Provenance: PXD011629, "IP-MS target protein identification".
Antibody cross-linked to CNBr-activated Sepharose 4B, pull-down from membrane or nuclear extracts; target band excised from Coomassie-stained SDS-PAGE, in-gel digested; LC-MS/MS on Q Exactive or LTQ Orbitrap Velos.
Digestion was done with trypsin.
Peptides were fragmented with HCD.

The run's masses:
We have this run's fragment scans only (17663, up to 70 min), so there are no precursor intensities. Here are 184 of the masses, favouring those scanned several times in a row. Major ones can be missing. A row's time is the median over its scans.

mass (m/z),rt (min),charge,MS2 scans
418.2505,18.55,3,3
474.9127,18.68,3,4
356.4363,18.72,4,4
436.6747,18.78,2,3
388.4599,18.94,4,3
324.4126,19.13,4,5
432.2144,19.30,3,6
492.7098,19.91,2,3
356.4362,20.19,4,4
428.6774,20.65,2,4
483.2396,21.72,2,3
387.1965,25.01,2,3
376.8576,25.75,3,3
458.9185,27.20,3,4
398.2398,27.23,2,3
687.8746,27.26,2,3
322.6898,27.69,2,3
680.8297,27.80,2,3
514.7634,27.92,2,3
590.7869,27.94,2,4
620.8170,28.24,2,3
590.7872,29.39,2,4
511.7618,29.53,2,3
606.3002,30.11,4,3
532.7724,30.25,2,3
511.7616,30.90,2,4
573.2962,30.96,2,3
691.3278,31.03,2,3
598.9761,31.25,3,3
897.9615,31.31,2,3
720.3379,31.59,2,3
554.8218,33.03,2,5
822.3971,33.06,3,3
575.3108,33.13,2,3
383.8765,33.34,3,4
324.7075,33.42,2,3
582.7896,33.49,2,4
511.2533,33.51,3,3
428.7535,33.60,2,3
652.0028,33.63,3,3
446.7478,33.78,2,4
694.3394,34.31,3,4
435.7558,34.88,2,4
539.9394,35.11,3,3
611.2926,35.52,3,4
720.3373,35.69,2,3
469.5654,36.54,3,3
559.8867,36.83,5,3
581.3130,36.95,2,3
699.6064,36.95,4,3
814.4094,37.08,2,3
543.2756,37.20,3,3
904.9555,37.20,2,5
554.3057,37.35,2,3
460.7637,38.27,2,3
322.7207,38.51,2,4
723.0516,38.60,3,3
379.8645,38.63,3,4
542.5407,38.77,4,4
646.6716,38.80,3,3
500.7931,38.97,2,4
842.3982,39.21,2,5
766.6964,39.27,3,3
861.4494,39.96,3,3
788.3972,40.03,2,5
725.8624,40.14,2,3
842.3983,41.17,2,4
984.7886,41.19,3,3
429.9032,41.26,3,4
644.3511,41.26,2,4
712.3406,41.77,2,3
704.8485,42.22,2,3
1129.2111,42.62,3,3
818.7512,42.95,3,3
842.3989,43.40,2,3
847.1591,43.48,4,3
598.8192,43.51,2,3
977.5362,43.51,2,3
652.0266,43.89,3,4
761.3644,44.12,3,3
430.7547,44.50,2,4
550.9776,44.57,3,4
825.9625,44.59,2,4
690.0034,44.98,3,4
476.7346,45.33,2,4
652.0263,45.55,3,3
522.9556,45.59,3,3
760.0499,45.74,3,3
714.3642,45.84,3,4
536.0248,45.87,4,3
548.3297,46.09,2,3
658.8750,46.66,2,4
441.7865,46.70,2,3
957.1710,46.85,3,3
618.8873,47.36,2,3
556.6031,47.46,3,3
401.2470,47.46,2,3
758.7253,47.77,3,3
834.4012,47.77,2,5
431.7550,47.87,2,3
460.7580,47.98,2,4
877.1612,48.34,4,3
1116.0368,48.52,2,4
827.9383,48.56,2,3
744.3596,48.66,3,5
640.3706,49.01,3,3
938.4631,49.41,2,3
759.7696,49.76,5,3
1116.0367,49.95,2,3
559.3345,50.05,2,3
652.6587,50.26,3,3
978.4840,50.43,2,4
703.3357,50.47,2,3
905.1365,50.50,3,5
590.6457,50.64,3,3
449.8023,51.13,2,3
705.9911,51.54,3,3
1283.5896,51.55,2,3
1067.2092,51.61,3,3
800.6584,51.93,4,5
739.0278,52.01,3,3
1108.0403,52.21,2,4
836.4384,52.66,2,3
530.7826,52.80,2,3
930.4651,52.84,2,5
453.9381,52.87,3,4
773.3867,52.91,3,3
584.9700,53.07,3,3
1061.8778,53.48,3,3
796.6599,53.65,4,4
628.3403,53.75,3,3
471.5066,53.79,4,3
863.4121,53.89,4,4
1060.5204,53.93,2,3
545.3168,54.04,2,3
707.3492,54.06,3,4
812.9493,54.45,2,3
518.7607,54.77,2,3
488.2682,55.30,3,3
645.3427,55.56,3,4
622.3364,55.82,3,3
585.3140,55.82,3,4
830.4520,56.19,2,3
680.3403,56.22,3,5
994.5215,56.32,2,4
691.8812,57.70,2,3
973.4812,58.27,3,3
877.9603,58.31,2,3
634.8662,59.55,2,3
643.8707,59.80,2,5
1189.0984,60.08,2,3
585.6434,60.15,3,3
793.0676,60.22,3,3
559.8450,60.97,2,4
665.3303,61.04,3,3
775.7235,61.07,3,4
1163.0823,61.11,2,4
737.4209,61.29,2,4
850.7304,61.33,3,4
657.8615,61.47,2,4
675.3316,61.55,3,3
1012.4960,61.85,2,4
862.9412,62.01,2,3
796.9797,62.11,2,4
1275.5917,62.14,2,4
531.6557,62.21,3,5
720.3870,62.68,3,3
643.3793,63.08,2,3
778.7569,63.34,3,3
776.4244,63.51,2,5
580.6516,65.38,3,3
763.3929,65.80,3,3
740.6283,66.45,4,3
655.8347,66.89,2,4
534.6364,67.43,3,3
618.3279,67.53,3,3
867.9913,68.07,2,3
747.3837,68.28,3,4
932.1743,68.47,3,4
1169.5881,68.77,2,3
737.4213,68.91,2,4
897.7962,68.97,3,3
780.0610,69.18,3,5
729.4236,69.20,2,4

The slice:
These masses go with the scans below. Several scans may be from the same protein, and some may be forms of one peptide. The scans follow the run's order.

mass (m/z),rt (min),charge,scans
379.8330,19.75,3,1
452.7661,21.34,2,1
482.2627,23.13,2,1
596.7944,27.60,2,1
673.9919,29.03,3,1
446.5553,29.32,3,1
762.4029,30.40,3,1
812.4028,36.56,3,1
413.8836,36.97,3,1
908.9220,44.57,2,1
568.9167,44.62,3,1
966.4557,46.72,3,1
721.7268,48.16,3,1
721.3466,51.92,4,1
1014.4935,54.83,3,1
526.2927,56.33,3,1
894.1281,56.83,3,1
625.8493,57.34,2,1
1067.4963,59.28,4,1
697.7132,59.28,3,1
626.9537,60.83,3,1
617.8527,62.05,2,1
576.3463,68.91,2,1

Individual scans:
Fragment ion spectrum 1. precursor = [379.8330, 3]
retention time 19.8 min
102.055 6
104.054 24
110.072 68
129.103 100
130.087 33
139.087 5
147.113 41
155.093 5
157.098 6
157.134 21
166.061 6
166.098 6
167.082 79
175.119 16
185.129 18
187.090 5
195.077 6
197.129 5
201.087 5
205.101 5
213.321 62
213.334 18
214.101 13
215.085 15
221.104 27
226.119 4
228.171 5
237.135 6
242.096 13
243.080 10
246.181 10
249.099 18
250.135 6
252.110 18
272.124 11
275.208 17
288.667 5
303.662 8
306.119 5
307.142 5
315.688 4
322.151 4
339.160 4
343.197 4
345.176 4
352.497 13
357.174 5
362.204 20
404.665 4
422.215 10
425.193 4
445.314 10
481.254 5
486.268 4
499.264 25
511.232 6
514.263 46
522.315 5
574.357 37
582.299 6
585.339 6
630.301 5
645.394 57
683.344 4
Assignment: QMM[+15.9949]TMHNTK (probable, 90%); QMMTM[+15.9949]HNTK (unlikely, 10%)
Too few site-determining ions to place the modification firmly.
From: ATP synthase F(0) complex subunit a (MT-ATP6, P00846, Homo sapiens)
Identified fragments under the best match: 147.113 y1 +K, 362.204 y3 +NT, 499.264 y4 +H, 250.135 y4(2+), 630.301 y5 +M, 129.103 y1-H2O, 130.087 y1-NH3, 345.176 y3-NH3, 481.254 y4-H2O, 307.142 y5-NH3(2+), 357.174 y6-H2O(2+), 242.096 b2-H2O, 243.080 b2-NH3, 104.054 imm(M), 110.072 imm(H)

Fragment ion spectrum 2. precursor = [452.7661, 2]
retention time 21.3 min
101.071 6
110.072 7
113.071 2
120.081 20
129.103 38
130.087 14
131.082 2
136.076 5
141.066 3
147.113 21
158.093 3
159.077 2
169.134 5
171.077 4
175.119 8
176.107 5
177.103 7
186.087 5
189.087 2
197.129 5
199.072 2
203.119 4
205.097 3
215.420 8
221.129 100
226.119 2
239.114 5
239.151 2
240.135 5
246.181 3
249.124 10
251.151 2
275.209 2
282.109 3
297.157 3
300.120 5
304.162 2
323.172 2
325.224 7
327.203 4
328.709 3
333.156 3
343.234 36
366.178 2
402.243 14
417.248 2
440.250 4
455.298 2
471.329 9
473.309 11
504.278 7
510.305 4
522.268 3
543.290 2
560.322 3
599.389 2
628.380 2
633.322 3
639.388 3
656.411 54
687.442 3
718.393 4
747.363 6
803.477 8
Assignment: TFGQKPVK (confident, 99%)
From: SWI/SNF-related matrix-associated actin-dependent regulator of chromatin subfamily B member 1 (SMARCB1, Q12824, Homo sapiens)
Identified fragments: 147.113 y1 +K, 246.181 y2 +V, 343.234 y3 +P, 471.329 y4 +K, 599.389 y5 +Q, 656.411 y6 +G, 328.709 y6(2+), 803.477 y7 +F, 402.243 y7(2+), 249.124 b2 +TF, 129.103 y1-H2O, 130.087 y1-NH3, 325.224 y3-H2O, 639.388 y6-NH3, 221.129 a2, 158.093 internal GQ-CO, 169.134 internal PV-CO, 177.103 internal FG-CO, 186.087 internal GQ, 197.129 internal PV, 205.097 internal FG, 333.156 internal FGQ, 101.071 imm(Q), 120.081 imm(F)

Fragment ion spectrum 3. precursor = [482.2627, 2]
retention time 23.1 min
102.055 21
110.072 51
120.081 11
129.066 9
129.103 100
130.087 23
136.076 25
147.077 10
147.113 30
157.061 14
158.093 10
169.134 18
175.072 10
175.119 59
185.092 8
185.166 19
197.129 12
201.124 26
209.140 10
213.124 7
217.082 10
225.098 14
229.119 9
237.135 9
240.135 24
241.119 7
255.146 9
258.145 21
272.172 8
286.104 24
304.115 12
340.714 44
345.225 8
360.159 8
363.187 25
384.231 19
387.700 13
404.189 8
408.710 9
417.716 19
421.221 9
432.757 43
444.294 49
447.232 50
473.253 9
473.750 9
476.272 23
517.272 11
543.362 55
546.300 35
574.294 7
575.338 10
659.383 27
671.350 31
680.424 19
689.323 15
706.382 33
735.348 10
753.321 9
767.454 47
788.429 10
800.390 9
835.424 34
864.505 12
Assignment: KEMVLSEK (confident, 99%)
From: Dolichyl-diphosphooligosaccharide--protein glycosyltransferase subunit MAGT1 (MAGT1, Q9H0U3, Homo sapiens)
Identified fragments: 147.113 y1 +K, 363.187 y3 +SE, 476.272 y4 +L, 575.338 y5 +V, 706.382 y6 +M, 835.424 y7 +E, 258.145 b2 +KE, 129.103 y1-H2O, 130.087 y1-NH3, 240.135 b2-H2O, 241.119 b2-NH3, 671.350 b6-NH3, 800.390 b7-NH3, 473.253 parent-H2O(2+), 473.750 parent-NH3(2+), 360.159 internal EMV, 102.055 imm(E)

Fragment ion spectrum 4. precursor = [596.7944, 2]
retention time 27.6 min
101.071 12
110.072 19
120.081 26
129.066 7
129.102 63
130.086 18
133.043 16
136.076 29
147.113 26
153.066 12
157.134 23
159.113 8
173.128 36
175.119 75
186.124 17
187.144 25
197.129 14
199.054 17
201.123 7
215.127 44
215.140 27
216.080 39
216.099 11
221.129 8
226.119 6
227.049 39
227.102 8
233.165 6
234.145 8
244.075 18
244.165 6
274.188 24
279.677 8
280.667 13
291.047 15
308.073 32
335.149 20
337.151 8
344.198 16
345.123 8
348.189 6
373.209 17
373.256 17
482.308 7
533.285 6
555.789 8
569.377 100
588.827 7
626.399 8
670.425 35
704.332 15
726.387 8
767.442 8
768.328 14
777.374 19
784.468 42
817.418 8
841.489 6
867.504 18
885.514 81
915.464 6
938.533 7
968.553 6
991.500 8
Assignment: C[+57.0215]M[+15.9949]TNTPVVVR (confident, 99%)
From: Pyrroline-5-carboxylate reductase 1, mitochondrial (PYCR1, P32322, Homo sapiens)
Identified fragments: 175.119 y1 +R, 274.188 y2 +V, 373.256 y3 +V, 569.377 y5 +PV, 670.425 y6 +T, 784.468 y7 +N, 885.514 y8 +T, 308.073 b2 +C[+57.0215]M[+15.9949], 767.442 y7-NH3, 867.504 y8-H2O, 968.553 y9-CH4SO, 244.075 b2-CH4SO, 345.123 b3-CH4SO, 133.043 a1

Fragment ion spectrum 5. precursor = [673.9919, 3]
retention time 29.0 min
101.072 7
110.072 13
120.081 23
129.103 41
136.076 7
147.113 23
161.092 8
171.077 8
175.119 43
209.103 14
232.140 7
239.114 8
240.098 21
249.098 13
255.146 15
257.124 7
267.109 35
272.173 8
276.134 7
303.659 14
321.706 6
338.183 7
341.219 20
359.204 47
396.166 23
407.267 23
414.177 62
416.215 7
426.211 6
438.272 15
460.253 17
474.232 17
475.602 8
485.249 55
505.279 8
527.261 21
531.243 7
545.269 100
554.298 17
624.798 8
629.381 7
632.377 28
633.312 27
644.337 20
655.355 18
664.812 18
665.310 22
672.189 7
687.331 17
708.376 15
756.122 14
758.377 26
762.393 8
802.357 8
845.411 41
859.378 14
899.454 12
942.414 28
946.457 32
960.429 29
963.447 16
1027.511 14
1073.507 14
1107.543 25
Assignment: unassigned

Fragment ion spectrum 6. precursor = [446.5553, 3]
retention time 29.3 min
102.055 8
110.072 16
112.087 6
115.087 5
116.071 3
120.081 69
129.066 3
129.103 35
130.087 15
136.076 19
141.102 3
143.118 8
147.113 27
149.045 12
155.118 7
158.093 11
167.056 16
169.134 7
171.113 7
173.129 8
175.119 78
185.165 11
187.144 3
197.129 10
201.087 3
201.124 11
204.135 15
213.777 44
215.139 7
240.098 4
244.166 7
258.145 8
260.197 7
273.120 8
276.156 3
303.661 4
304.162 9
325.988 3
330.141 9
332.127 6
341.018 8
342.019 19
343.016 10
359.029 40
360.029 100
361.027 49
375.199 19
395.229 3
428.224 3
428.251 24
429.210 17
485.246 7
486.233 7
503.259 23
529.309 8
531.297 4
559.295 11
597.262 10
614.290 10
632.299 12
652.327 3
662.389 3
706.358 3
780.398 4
Assignment: KVMEAFEQAER (confident, 99%)
From: 2-oxoisovalerate dehydrogenase subunit alpha, mitochondrial (BCKDHA, P12694, Homo sapiens)
Identified fragments: 175.119 y1 +R, 304.162 y2 +E, 375.199 y3 +A, 503.259 y4 +Q, 632.299 y5 +E, 559.295 b5, 706.358 b6 +F, 158.093 y1-NH3, 485.246 y4-H2O, 486.233 y4-NH3, 614.290 y5-H2O, 531.297 a5, 332.127 internal MEA, 102.055 imm(E), 112.087 imm(R-NH3), 120.081 imm(F)

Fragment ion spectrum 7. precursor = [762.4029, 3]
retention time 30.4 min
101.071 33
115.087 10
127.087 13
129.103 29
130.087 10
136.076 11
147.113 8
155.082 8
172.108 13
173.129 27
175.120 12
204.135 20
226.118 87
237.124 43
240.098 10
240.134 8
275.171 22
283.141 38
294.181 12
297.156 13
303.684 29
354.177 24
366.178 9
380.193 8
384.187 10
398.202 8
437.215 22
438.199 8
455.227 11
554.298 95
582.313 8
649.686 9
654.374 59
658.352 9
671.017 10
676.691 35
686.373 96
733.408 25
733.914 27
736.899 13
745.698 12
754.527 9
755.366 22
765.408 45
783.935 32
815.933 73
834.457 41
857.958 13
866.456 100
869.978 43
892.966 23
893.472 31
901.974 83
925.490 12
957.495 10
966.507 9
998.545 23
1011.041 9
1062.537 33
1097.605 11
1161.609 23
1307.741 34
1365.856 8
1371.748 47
Assignment: VTGPQATTGTPLVTM[+15.9949]RPASQAGK (confident, 99%)
From: Host cell factor 1 (HCFC1, P51610, Homo sapiens)
Identified fragments: 147.113 y1 +K, 204.135 y2 +G, 275.171 y3 +A, 658.352 y7, 1062.537 y10 +TM[+15.9949]R, 1161.609 y11 +V, 1371.748 y13 +PL, 686.373 y13(2+), 736.899 y14(2+) +T, 765.408 y15(2+) +G, 815.933 y16(2+) +T, 866.456 y17(2+) +T, 901.974 y18(2+) +A, 676.691 y20(3+) +PQ, 554.298 b6, 129.103 y1-H2O, 130.087 y1-NH3, 237.124 y5-NH3(2+), 998.545 y10-CH4SO, 1097.605 y11-CH4SO, 1307.741 y13-CH4SO, 654.374 y13-CH4SO(2+), 733.408 y15-CH4SO(2+), 783.935 y16-CH4SO(2+), 834.457 y17-CH4SO(2+), 869.978 y18-CH4SO(2+), 892.966 y18-H2O(2+), 893.472 y18-NH3(2+), 957.495 y19-NH3(2+), 240.134 b3-H2O, 173.129 a2, 127.087 internal GP-CO, 155.082 internal GP, 226.118 internal PQ, 283.141 internal GPQ, 297.156 internal PQA, 354.177 internal GPQA, 384.187 internal TGPQ, 398.202 internal PQAT, 455.227 internal PASQA, 101.071 imm(Q), 733.914 y15-CH4SO(2+) isotope

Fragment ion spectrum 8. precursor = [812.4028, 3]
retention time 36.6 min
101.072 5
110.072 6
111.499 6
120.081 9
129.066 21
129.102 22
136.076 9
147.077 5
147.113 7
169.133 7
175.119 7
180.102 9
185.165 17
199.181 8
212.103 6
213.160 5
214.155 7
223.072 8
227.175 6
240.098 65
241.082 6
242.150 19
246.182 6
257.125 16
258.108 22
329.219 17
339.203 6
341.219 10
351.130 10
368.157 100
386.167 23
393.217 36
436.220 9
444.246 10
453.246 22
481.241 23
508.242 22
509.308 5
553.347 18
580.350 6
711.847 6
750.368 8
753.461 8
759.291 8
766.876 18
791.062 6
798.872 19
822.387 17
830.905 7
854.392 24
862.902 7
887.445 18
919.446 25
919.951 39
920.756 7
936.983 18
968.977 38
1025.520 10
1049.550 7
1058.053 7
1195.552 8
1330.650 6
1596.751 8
Assignment: EQQIVIQSSGGLSKDDIEN[+0.9840]M[+15.9949]VK (confident, 99%)
From: Stress-70 protein, mitochondrial (HSPA9, P38646, Homo sapiens)
Identified fragments: 147.113 y1 +K, 246.182 y2 +V, 393.217 y3 +M[+15.9949], 508.242 y4 +N[+0.9840], 750.368 y6 +IE, 1195.552 y10, 711.847 y13(2+) +GGL, 1596.751 y15 +SS, 798.872 y15(2+), 862.902 y16(2+) +Q, 919.446 y17(2+) +I, 968.977 y18(2+) +V, 1025.520 y19(2+) +I, 258.108 b2 +EQ, 386.167 b3 +Q, 129.102 y1-H2O, 329.219 y3-CH4SO, 444.246 y4-CH4SO, 766.876 y15-CH4SO(2+), 830.905 y16-CH4SO(2+), 854.392 y16-NH3(2+), 887.445 y17-CH4SO(2+), 936.983 y18-CH4SO(2+), 240.098 b2-H2O, 241.082 b2-NH3, 368.157 b3-H2O, 481.241 b4-H2O, 185.165 internal IV-CO, 213.160 internal IV, 214.155 internal QI-CO, 242.150 internal QI, 257.125 internal QQ, 341.219 internal QIV, 101.072 imm(Q), 919.951 y17(2+) isotope

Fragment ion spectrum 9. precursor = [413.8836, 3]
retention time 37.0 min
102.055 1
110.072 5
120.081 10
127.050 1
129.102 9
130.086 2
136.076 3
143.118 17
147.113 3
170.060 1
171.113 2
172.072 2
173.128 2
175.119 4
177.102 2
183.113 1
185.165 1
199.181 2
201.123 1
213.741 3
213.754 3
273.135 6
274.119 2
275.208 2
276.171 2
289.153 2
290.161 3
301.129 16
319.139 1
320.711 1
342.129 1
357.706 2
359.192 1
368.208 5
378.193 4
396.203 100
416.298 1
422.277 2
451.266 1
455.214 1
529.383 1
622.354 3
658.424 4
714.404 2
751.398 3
Assignment: GINGFEAEFKK (confident, 99%)
From: T cell receptor alpha variable 8-2 (TRAV8-2, A0A0B4J237, Homo sapiens) (or a close relative)
Identified fragments: 147.113 y1 +K, 275.208 y2 +K, 422.277 y3 +F, 622.354 y5 +AE, 751.398 y6 +E, 171.113 b2 +GI, 129.102 y1-H2O, 130.086 y1-NH3, 143.118 a2, 102.055 imm(E), 120.081 imm(F)

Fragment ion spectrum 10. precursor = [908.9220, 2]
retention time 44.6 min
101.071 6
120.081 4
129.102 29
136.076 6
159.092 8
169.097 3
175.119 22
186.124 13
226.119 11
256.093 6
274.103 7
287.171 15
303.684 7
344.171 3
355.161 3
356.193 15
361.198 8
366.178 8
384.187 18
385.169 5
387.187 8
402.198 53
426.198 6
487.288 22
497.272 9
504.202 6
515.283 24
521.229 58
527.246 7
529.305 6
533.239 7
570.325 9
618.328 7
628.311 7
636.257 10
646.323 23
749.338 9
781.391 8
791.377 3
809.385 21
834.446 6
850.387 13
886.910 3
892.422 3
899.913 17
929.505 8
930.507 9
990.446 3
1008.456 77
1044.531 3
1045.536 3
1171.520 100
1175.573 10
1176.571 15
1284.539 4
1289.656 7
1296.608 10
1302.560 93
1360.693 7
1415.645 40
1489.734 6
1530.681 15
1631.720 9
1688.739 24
Assignment: KGTDIMYTGTLDC[+57.0215]WR (confident, 99%)
From: ADP/ATP translocase 2 (SLC25A5, P05141, Homo sapiens)
Identified fragments: 175.119 y1 +R, 361.198 y2 +W, 521.229 y3 +C[+57.0215], 636.257 y4 +D, 749.338 y5 +L, 850.387 y6 +T, 1008.456 y8 +TG, 1171.520 y9 +Y, 1302.560 y10 +M, 1415.645 y11 +I, 1530.681 y12 +D, 1631.720 y13 +T, 1688.739 y14 +G, 186.124 b2 +KG, 287.171 b3 +T, 402.198 b4 +D, 515.283 b5 +I, 646.323 b6 +M, 809.385 b7 +Y, 1296.608 b12, 344.171 y2-NH3, 504.202 y3-NH3, 990.446 y8-H2O, 1284.539 y10-H2O, 169.097 b2-NH3, 384.187 b4-H2O, 385.169 b4-NH3, 497.272 b5-H2O, 628.311 b6-H2O, 791.377 b7-H2O, 892.422 b8-H2O, 487.288 a5, 618.328 a6, 781.391 a7, 899.913 parent-H2O(2+), 256.093 internal GTD-H2O, 274.103 internal GTD, 387.187 internal GTDI, 136.076 imm(Y), 159.092 imm(W)

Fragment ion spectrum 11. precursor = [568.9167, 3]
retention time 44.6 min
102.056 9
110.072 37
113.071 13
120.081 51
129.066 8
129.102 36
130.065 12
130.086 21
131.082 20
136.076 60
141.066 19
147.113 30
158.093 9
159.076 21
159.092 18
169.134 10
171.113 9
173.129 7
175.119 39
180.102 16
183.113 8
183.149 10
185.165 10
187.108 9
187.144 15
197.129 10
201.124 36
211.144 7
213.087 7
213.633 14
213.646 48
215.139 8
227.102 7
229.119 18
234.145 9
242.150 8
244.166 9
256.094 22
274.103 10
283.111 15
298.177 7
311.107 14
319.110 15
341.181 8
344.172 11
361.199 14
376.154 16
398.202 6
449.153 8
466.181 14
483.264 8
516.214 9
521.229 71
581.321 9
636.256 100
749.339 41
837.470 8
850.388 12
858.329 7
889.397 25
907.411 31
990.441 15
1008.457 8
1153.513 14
Relative to scan 10, the neutral mass is about 112.10 Da lighter. Shared peaks include that scan's y1, y2, y3, y4, y5, y6 and y8.
Assignment: GTDIM[+15.9949]YTGTLDC[+57.0215]WR (confident, 99%)
From: ADP/ATP translocase 2 (SLC25A5, P05141, Homo sapiens)
Identified fragments: 175.119 y1 +R, 361.199 y2 +W, 521.229 y3 +C[+57.0215], 636.256 y4 +D, 749.339 y5 +L, 850.388 y6 +T, 907.411 y7 +G, 1008.457 y8 +T, 159.076 b2 +GT, 274.103 b3 +D, 158.093 y1-NH3, 344.172 y2-NH3, 889.397 y7-H2O, 990.441 y8-H2O, 1153.513 y9-H2O, 141.066 b2-H2O, 256.094 b3-H2O, 516.214 b5-H2O, 131.082 a2, 187.144 internal TL-CO, 197.129 internal TL-H2O, 201.124 internal DI-CO, 215.139 internal TL, 229.119 internal DI, 283.111 internal M[+15.9949]Y-CO, 311.107 internal M[+15.9949]Y, 376.154 internal DIM[+15.9949], 136.076 imm(Y), 159.092 imm(W)

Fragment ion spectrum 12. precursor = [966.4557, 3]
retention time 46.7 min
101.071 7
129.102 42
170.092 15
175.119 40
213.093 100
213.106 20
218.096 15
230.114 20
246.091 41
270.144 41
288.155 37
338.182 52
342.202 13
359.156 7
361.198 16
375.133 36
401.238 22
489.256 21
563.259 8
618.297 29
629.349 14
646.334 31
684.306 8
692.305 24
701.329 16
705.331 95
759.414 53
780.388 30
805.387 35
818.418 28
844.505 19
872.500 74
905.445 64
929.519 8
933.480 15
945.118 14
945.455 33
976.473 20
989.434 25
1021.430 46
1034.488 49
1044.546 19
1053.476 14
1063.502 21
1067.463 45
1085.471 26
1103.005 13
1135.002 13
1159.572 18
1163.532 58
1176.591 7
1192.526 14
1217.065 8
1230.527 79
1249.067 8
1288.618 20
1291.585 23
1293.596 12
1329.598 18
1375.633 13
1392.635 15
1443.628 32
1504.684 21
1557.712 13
Assignment: SSILLDVKPW[+15.9949]DDETDM[+15.9949]SKLEEC[+57.0215]VR (unlikely, 35%)
From: Eukaryotic translation elongation factor 1 delta a (Guanine nucleotide exchange protein) isoform X1 (eef1da, A0A8M6Z1P2, Danio rerio), if the peptide is right
Identified fragments: 175.119 y1 +R, 563.259 y4 +EC[+57.0215]V, 692.305 y5 +E, 805.387 y6 +L, 933.480 y7 +K, 1021.430 y16(2+), 1085.471 y17(2+) +K, 1135.002 y18(2+) +V, 1192.526 y19(2+) +D, 1249.067 y20(2+) +L, 288.155 b3 +SSI, 401.238 b4 +L, 629.349 b6 +LD, 989.434 y16-CH4SO(2+), 1053.476 y17-CH4SO(2+), 1103.005 y18-CH4SO(2+), 1217.065 y20-CH4SO(2+), 270.144 b3-H2O, 945.118 parent-CH4SO(3+), 945.455 parent-CH4SO(3+) isotope

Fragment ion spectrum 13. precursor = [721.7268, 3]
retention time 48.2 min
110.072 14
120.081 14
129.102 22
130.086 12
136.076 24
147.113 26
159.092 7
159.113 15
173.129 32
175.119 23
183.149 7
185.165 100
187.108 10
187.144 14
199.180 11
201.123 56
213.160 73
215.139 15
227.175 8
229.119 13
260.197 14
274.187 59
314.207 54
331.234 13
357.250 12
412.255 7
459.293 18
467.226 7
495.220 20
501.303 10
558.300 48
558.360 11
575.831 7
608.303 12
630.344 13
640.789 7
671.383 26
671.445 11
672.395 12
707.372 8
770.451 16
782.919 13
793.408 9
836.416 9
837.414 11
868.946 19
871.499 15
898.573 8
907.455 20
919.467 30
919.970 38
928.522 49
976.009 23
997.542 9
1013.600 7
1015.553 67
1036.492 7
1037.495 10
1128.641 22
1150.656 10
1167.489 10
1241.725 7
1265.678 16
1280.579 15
Assignment: IVITGDADIDHDQVLVQAIK (confident, 99%)
From: Protein 4.1 (EPB41, P11171, Homo sapiens)
Identified fragments: 147.113 y1 +K, 260.197 y2 +I, 331.234 y3 +A, 459.293 y4 +Q, 558.360 y5 +V, 671.445 y6 +L, 898.573 y8 +QV, 1013.600 y9 +D, 1150.656 y10 +H, 575.831 y10(2+), 1265.678 y11 +D, 782.919 y14(2+) +ADI, 868.946 y16(2+) +GD, 919.467 y17(2+) +T, 976.009 y18(2+) +I, 213.160 b2 +IV, 129.102 y1-H2O, 130.086 y1-NH3, 314.207 y3-NH3, 185.165 a2, 412.255 internal LVQA, 110.072 imm(H), 919.970 y17(2+) isotope
Likely interfering peptide: SIILSGTVLPSAQR, charge 2, m/z 721.42; its peaks: 175.119 y1, 201.123 b2, 558.300 y5, 671.383 y6, 672.395 b7, 770.451 y7, 871.499 y8, 928.522 y9, 1015.553 y10, 1128.641 y11, 1241.725 y12

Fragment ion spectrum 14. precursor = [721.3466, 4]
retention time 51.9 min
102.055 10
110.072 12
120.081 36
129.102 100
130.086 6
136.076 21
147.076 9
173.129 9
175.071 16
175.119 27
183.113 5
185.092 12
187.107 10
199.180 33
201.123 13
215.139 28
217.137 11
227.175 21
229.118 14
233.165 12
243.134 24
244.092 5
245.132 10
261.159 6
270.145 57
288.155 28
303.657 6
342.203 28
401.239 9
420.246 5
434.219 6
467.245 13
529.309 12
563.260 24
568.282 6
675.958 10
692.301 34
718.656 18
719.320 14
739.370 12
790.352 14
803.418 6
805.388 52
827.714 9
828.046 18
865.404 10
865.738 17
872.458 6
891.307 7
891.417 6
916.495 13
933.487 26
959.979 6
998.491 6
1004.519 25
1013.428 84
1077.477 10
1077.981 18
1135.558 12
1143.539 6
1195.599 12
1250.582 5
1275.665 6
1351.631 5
Assignment: SSILLDVKPWDDETDM[+15.9949]SKLEEC[+57.0215]VR with an M+1 precursor (likely, 75%); SSILLDVKPW[+15.9949]DDETDMSKLEEC[+57.0215]VR with an M+1 precursor (unlikely, 15%)
Too few site-determining ions to place the modification firmly.
From: Eukaryotic translation elongation factor 1 delta a (Guanine nucleotide exchange protein) isoform X1 (eef1da, A0A8M6Z1P2, Danio rerio)
Identified fragments under the best match: 175.119 y1 +R, 434.219 y3 +C[+57.0215]V, 563.260 y4 +E, 692.301 y5 +E, 805.388 y6 +L, 933.487 y7 +K, 467.245 y7(2+), 1013.428 y16(2+), 675.958 y16(3+), 1077.477 y17(2+) +K, 718.656 y17(3+), 827.714 y20(3+) +LDV, 865.404 y21(3+) +L, 175.071 b2 +SS, 288.155 b3 +I, 401.239 b4 +L, 270.145 b3-H2O, 420.246 b8-NH3(2+), 147.076 a2, 173.129 internal SI-CO, 183.113 internal SI-H2O, 199.180 internal IL-CO, 201.123 internal SI, 215.139 internal LE-CO, 227.175 internal IL, 229.118 internal LD, 243.134 internal LE, 342.203 internal LLD, 102.055 imm(E), 828.046 y20(3+) isotope, 865.738 y21(3+) isotope, 1077.981 y17(2+) isotope

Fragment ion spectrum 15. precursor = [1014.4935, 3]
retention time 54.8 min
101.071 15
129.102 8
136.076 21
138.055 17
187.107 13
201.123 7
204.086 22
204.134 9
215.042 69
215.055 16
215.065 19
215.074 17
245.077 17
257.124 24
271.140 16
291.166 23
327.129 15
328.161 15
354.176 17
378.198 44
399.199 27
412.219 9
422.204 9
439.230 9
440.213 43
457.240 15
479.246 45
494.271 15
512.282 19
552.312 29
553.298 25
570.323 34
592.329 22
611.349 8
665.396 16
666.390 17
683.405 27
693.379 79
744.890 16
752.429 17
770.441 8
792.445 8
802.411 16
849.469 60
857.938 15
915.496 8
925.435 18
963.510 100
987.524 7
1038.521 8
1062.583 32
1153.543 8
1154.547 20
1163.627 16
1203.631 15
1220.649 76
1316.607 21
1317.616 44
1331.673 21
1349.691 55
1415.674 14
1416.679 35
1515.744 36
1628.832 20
Assignment: QQSLILSYAEDETDVEGTVNGVTLTSSGK (confident, 99%)
From: a variant or close relative of DnaJ homolog subfamily A member 3, mitochondrial (DNAJA3, Q96EY1, Homo sapiens)
Identified fragments: 204.134 y2 +GK, 291.166 y3 +S, 378.198 y4 +S, 479.246 y5 +T, 592.329 y6 +L, 693.379 y7 +T, 792.445 y8 +V, 849.469 y9 +G, 963.510 y10 +N, 1062.583 y11 +V, 1163.627 y12 +T, 1220.649 y13 +G, 1349.691 y14 +E, 257.124 b2 +QQ, 457.240 b4 +SL, 570.323 b5 +I, 683.405 b6 +L, 770.441 b7 +S, 129.102 y1-H2O, 187.107 y2-NH3, 1203.631 y13-NH3, 1331.673 y14-H2O, 327.129 b3-NH3, 439.230 b4-H2O, 440.213 b4-NH3, 552.312 b5-H2O, 553.298 b5-NH3, 665.396 b6-H2O, 752.429 b7-H2O, 915.496 b8-H2O, 101.071 a1, 201.123 internal SL, 245.077 internal ED, 271.140 internal VNG, 136.076 imm(Y)
Likely interfering peptide: GAQAAIVVYDITNTDTFAR, charge 2, m/z 1013.52; its peaks: 328.161 b4, 399.199 b5, 494.271 y4, 512.282 b6, 611.349 b7, 925.435 y8, 1038.521 y9, 1153.543 y10, 1316.607 y11, 1415.674 y12

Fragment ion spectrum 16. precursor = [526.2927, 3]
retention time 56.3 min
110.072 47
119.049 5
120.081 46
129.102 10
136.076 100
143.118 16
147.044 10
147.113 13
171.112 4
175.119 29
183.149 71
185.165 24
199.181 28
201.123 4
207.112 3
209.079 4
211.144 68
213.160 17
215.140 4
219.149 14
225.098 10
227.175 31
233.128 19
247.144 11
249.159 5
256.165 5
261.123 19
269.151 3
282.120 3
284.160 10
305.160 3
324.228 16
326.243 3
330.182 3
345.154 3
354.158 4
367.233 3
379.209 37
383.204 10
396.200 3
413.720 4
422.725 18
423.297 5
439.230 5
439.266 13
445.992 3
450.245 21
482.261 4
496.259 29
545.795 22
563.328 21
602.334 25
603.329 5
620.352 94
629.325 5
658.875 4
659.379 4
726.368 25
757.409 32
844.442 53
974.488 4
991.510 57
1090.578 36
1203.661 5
Assignment: YPVIIFSHGLGAFR (probable, 95%); YPIVIFSHGLGAFR (unlikely, 5%)
The peaks leave doubt about the order of one residue pair.
From: Platelet-activating factor acetylhydrolase (pla2g7, Q5RHM0, Danio rerio)
Identified fragments under the best match: 175.119 y1 +R, 450.245 y4 +GAF, 563.328 y5 +L, 620.352 y6 +G, 757.409 y7 +H, 379.209 y7(2+), 844.442 y8 +S, 422.725 y8(2+), 991.510 y9 +F, 496.259 y9(2+), 658.875 y12(2+) +VII, 261.123 b2 +YP, 305.160 y2-NH3, 603.329 y6-NH3, 413.720 y8-H2O(2+), 974.488 y9-NH3, 233.128 a2, 143.118 internal GL-CO, 171.112 internal GL, 185.165 internal VI-CO, 199.181 internal II-CO, 213.160 internal VI, 225.098 internal SH, 227.175 internal II, 282.120 internal SHG, 326.243 internal VII, 423.297 internal PVII, 110.072 imm(H), 120.081 imm(F), 136.076 imm(Y), 659.379 y12(2+) isotope

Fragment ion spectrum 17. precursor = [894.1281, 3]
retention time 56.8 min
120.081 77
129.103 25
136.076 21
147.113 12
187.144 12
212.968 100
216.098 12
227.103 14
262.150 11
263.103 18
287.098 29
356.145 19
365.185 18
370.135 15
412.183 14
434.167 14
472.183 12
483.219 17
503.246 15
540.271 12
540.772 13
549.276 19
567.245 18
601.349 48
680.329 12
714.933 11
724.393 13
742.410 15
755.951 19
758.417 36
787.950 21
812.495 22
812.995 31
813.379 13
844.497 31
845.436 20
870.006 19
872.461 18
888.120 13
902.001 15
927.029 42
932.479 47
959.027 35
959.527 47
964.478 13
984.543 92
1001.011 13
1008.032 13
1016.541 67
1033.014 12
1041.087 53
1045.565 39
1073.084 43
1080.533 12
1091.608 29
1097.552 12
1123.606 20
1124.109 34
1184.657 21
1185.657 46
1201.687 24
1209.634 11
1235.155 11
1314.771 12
Assignment: GFIDTTENSTSLIVEKVHRYDAGK (unlikely, 35%)
Identified fragments: 147.113 y1 +K, 902.001 y16(2+), 959.027 y17(2+) +N, 129.103 y1-H2O, 888.120 parent-H2O(3+), 120.081 imm(F), 136.076 imm(Y), 959.527 y17(2+) isotope

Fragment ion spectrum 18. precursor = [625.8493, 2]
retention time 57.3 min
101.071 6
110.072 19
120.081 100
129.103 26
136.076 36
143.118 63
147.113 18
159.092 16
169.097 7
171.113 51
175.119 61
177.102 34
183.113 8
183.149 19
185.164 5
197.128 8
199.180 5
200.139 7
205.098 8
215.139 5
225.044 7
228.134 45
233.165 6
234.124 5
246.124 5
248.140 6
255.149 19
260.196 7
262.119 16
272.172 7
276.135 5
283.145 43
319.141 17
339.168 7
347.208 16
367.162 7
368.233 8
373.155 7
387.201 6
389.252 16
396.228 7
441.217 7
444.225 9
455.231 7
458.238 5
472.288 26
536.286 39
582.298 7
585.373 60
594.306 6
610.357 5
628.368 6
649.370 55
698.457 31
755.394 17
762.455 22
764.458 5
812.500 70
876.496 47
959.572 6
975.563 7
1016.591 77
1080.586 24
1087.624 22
Assignment: VAGFNLLM[+15.9949]TLR (confident, 99%)
From: T cell receptor alpha chain constant (TRAC, P01848, Homo sapiens) (or a close relative)
Identified fragments: 175.119 y1 +R, 389.252 y3 +TL, 536.286 y4 +M[+15.9949], 649.370 y5 +L, 762.455 y6 +L, 876.496 y7 +N, 1080.586 y9 +GF, 171.113 b2 +VA, 228.134 b3 +G, 472.288 y4-CH4SO, 585.373 y5-CH4SO, 698.457 y6-CH4SO, 812.500 y7-CH4SO, 959.572 y8-CH4SO, 1016.591 y9-CH4SO, 1087.624 y10-CH4SO, 143.118 a2, 200.139 a3, 177.102 internal GF-CO, 197.128 internal TL-H2O, 205.098 internal GF, 215.139 internal TL, 234.124 internal FN-CO, 262.119 internal FN, 276.135 internal AGF, 319.141 internal GFN, 120.081 imm(F)

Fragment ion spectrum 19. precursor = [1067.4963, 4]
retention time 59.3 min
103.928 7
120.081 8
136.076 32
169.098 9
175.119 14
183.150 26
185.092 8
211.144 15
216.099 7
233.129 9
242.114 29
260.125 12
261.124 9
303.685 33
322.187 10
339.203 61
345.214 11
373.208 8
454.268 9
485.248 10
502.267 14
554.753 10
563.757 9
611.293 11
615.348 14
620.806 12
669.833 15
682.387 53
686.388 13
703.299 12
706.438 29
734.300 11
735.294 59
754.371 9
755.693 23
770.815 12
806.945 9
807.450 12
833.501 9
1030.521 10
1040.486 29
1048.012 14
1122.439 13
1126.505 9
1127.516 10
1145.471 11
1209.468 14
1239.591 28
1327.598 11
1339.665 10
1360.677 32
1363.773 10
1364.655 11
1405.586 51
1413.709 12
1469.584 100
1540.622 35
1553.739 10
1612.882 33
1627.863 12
Assignment: not identified

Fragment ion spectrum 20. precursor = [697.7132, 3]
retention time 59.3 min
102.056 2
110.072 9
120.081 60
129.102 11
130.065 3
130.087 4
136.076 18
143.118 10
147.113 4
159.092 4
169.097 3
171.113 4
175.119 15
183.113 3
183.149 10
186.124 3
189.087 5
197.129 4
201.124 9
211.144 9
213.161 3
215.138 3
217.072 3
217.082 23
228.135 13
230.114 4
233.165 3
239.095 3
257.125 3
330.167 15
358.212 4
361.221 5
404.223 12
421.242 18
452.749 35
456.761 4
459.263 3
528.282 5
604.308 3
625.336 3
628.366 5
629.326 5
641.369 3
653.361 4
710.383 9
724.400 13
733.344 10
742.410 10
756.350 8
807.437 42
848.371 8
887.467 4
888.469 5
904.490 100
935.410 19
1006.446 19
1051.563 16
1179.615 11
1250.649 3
Assignment: TQQLASIVAGAFPPSAIYTR (confident, 99%)
From: 12S rRNA N(4)-cytidine methyltransferase METTL15 (METTL15, A6NJ78, Homo sapiens)
Identified fragments: 175.119 y1 +R, 710.383 y6, 807.437 y7 +P, 404.223 y7(2+), 904.490 y8 +P, 452.749 y8(2+), 1051.563 y9 +F, 1179.615 y11 +GA, 1250.649 y12 +A, 230.114 b2 +TQ, 629.326 b6, 742.410 b7 +I, 887.467 y8-NH3, 724.400 b7-H2O, 143.118 internal VA-CO, 171.113 internal VA, 183.113 internal SI-H2O, 201.124 internal SI, 213.161 internal IV, 228.135 internal VAG, 257.125 internal QQ, 120.081 imm(F), 136.076 imm(Y)

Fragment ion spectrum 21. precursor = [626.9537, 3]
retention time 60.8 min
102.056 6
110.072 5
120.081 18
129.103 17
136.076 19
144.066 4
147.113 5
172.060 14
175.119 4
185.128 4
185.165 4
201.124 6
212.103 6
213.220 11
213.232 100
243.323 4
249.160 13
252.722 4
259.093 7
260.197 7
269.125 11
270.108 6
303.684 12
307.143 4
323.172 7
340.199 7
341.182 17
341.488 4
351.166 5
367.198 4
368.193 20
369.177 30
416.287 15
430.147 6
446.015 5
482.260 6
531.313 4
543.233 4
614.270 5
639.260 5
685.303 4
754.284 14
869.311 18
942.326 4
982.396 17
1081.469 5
Assignment: unknown

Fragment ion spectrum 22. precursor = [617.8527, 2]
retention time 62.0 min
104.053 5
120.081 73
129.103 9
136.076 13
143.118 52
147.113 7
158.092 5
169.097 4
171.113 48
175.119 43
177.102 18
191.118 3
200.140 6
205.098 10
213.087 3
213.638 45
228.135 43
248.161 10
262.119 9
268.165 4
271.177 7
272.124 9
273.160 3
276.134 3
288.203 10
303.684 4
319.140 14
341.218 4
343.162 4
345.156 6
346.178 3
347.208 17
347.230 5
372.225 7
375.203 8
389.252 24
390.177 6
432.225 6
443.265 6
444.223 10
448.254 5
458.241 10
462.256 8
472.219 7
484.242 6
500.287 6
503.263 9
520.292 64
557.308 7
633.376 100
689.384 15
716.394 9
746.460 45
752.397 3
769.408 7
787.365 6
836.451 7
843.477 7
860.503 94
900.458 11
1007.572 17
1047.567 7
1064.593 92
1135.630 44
Relative to scan 18, this peptide measures about 15.99 Da lighter. Recurring here: that scan's b2, b3, y1 and y3. Shifted by that mass: that scan's y4 to 520.292, y5 to 633.376, y6 to 746.460, y7 to 860.503, y9 to 1064.593.
Assignment: VAGFNLLMTLR (confident, 99%)
From: T cell receptor alpha chain constant (TRAC, P01848, Homo sapiens) (or a close relative)
Identified fragments: 175.119 y1 +R, 288.203 y2 +L, 389.252 y3 +T, 520.292 y4 +M, 633.376 y5 +L, 746.460 y6 +L, 860.503 y7 +N, 1007.572 y8 +F, 1064.593 y9 +G, 1135.630 y10 +A, 171.113 b2 +VA, 228.135 b3 +G, 375.203 b4 +F, 158.092 y1-NH3, 271.177 y2-NH3, 372.225 y3-NH3, 503.263 y4-NH3, 843.477 y7-NH3, 1047.567 y9-NH3, 472.219 b5-NH3, 143.118 a2, 200.140 a3, 347.208 a4, 177.102 internal GF-CO, 205.098 internal GF, 262.119 internal FN, 276.134 internal AGF, 319.140 internal GFN, 341.218 internal NLL, 346.178 internal LMT, 390.177 internal AGFN, 432.225 internal GFNL, 104.053 imm(M), 120.081 imm(F)
Likely interfering peptide: LPGISETAMIFAGVDVTK, charge 3, m/z 617.00; its peaks: 147.113 y1, 248.161 y2, 268.165 b3, 347.230 y3, 462.256 y4, 689.384 y7, 769.408 b8, 836.451 y8

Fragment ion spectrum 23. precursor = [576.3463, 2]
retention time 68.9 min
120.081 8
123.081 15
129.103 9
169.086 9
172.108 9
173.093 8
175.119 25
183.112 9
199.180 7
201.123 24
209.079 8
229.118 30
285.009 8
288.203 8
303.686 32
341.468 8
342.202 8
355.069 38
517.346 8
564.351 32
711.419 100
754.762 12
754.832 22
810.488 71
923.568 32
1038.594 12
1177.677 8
Assignment: LDIVFYLLR (confident, 99%)
From: 26S proteasome non-ATPase regulatory subunit 6 (PSMD6, Q15008, Homo sapiens)
Identified fragments: 175.119 y1 +R, 288.203 y2 +L, 564.351 y4 +YL, 711.419 y5 +F, 810.488 y6 +V, 923.568 y7 +I, 1038.594 y8 +D, 229.118 b2 +LD, 342.202 b3 +I, 201.123 a2, 120.081 imm(F)

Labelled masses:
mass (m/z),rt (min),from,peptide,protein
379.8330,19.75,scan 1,QMM[+15.9949]TMHNTK (site uncertain),MT-ATP6
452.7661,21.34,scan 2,TFGQKPVK,SMARCB1
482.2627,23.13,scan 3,KEMVLSEK,MAGT1
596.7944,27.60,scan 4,C[+57.0215]M[+15.9949]TNTPVVVR,PYCR1
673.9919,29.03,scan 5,not assigned,-
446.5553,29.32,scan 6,KVMEAFEQAER,BCKDHA
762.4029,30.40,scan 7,VTGPQATTGTPLVTM[+15.9949]RPASQAGK,HCFC1
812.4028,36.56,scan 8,EQQIVIQSSGGLSKDDIEN[+0.9840]M[+15.9949]VK,HSPA9
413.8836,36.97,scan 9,GINGFEAEFKK,TRAV8-2 (or a close relative)
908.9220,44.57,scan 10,KGTDIMYTGTLDC[+57.0215]WR,SLC25A5
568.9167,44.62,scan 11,GTDIM[+15.9949]YTGTLDC[+57.0215]WR,SLC25A5
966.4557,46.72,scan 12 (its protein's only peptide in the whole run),SSILLDVKPW[+15.9949]DDETDM[+15.9949]SKLEEC[+57.0215]VR (only a guess),"eef1da, if the peptide is right (rests on one peptide)"
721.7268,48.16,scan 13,IVITGDADIDHDQVLVQAIK,EPB41
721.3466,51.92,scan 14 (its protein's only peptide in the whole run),SSILLDVKPWDDETDM[+15.9949]SKLEEC[+57.0215]VR with an M+1 precursor (site uncertain),eef1da (rests on one peptide)
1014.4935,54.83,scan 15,QQSLILSYAEDETDVEGTVNGVTLTSSGK,a variant or close relative of DNAJA3
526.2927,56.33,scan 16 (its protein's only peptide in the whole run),YPVIIFSHGLGAFR,pla2g7 (rests on one peptide)
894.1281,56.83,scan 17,GFIDTTENSTSLIVEKVHRYDAGK (only a guess),-
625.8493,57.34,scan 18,VAGFNLLM[+15.9949]TLR,TRAC (or a close relative)
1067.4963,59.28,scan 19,not assigned,-
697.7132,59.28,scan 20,TQQLASIVAGAFPPSAIYTR,METTL15
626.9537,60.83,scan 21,not assigned,-
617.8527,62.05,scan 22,VAGFNLLMTLR,TRAC (or a close relative)
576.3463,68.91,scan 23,LDIVFYLLR,PSMD6

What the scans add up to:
- Scans 10 and 11: 2 peptides of ADP/ATP translocase 2 (SLC25A5, P05141, Homo sapiens). These scans cover residues 245-259 of its 298 residues.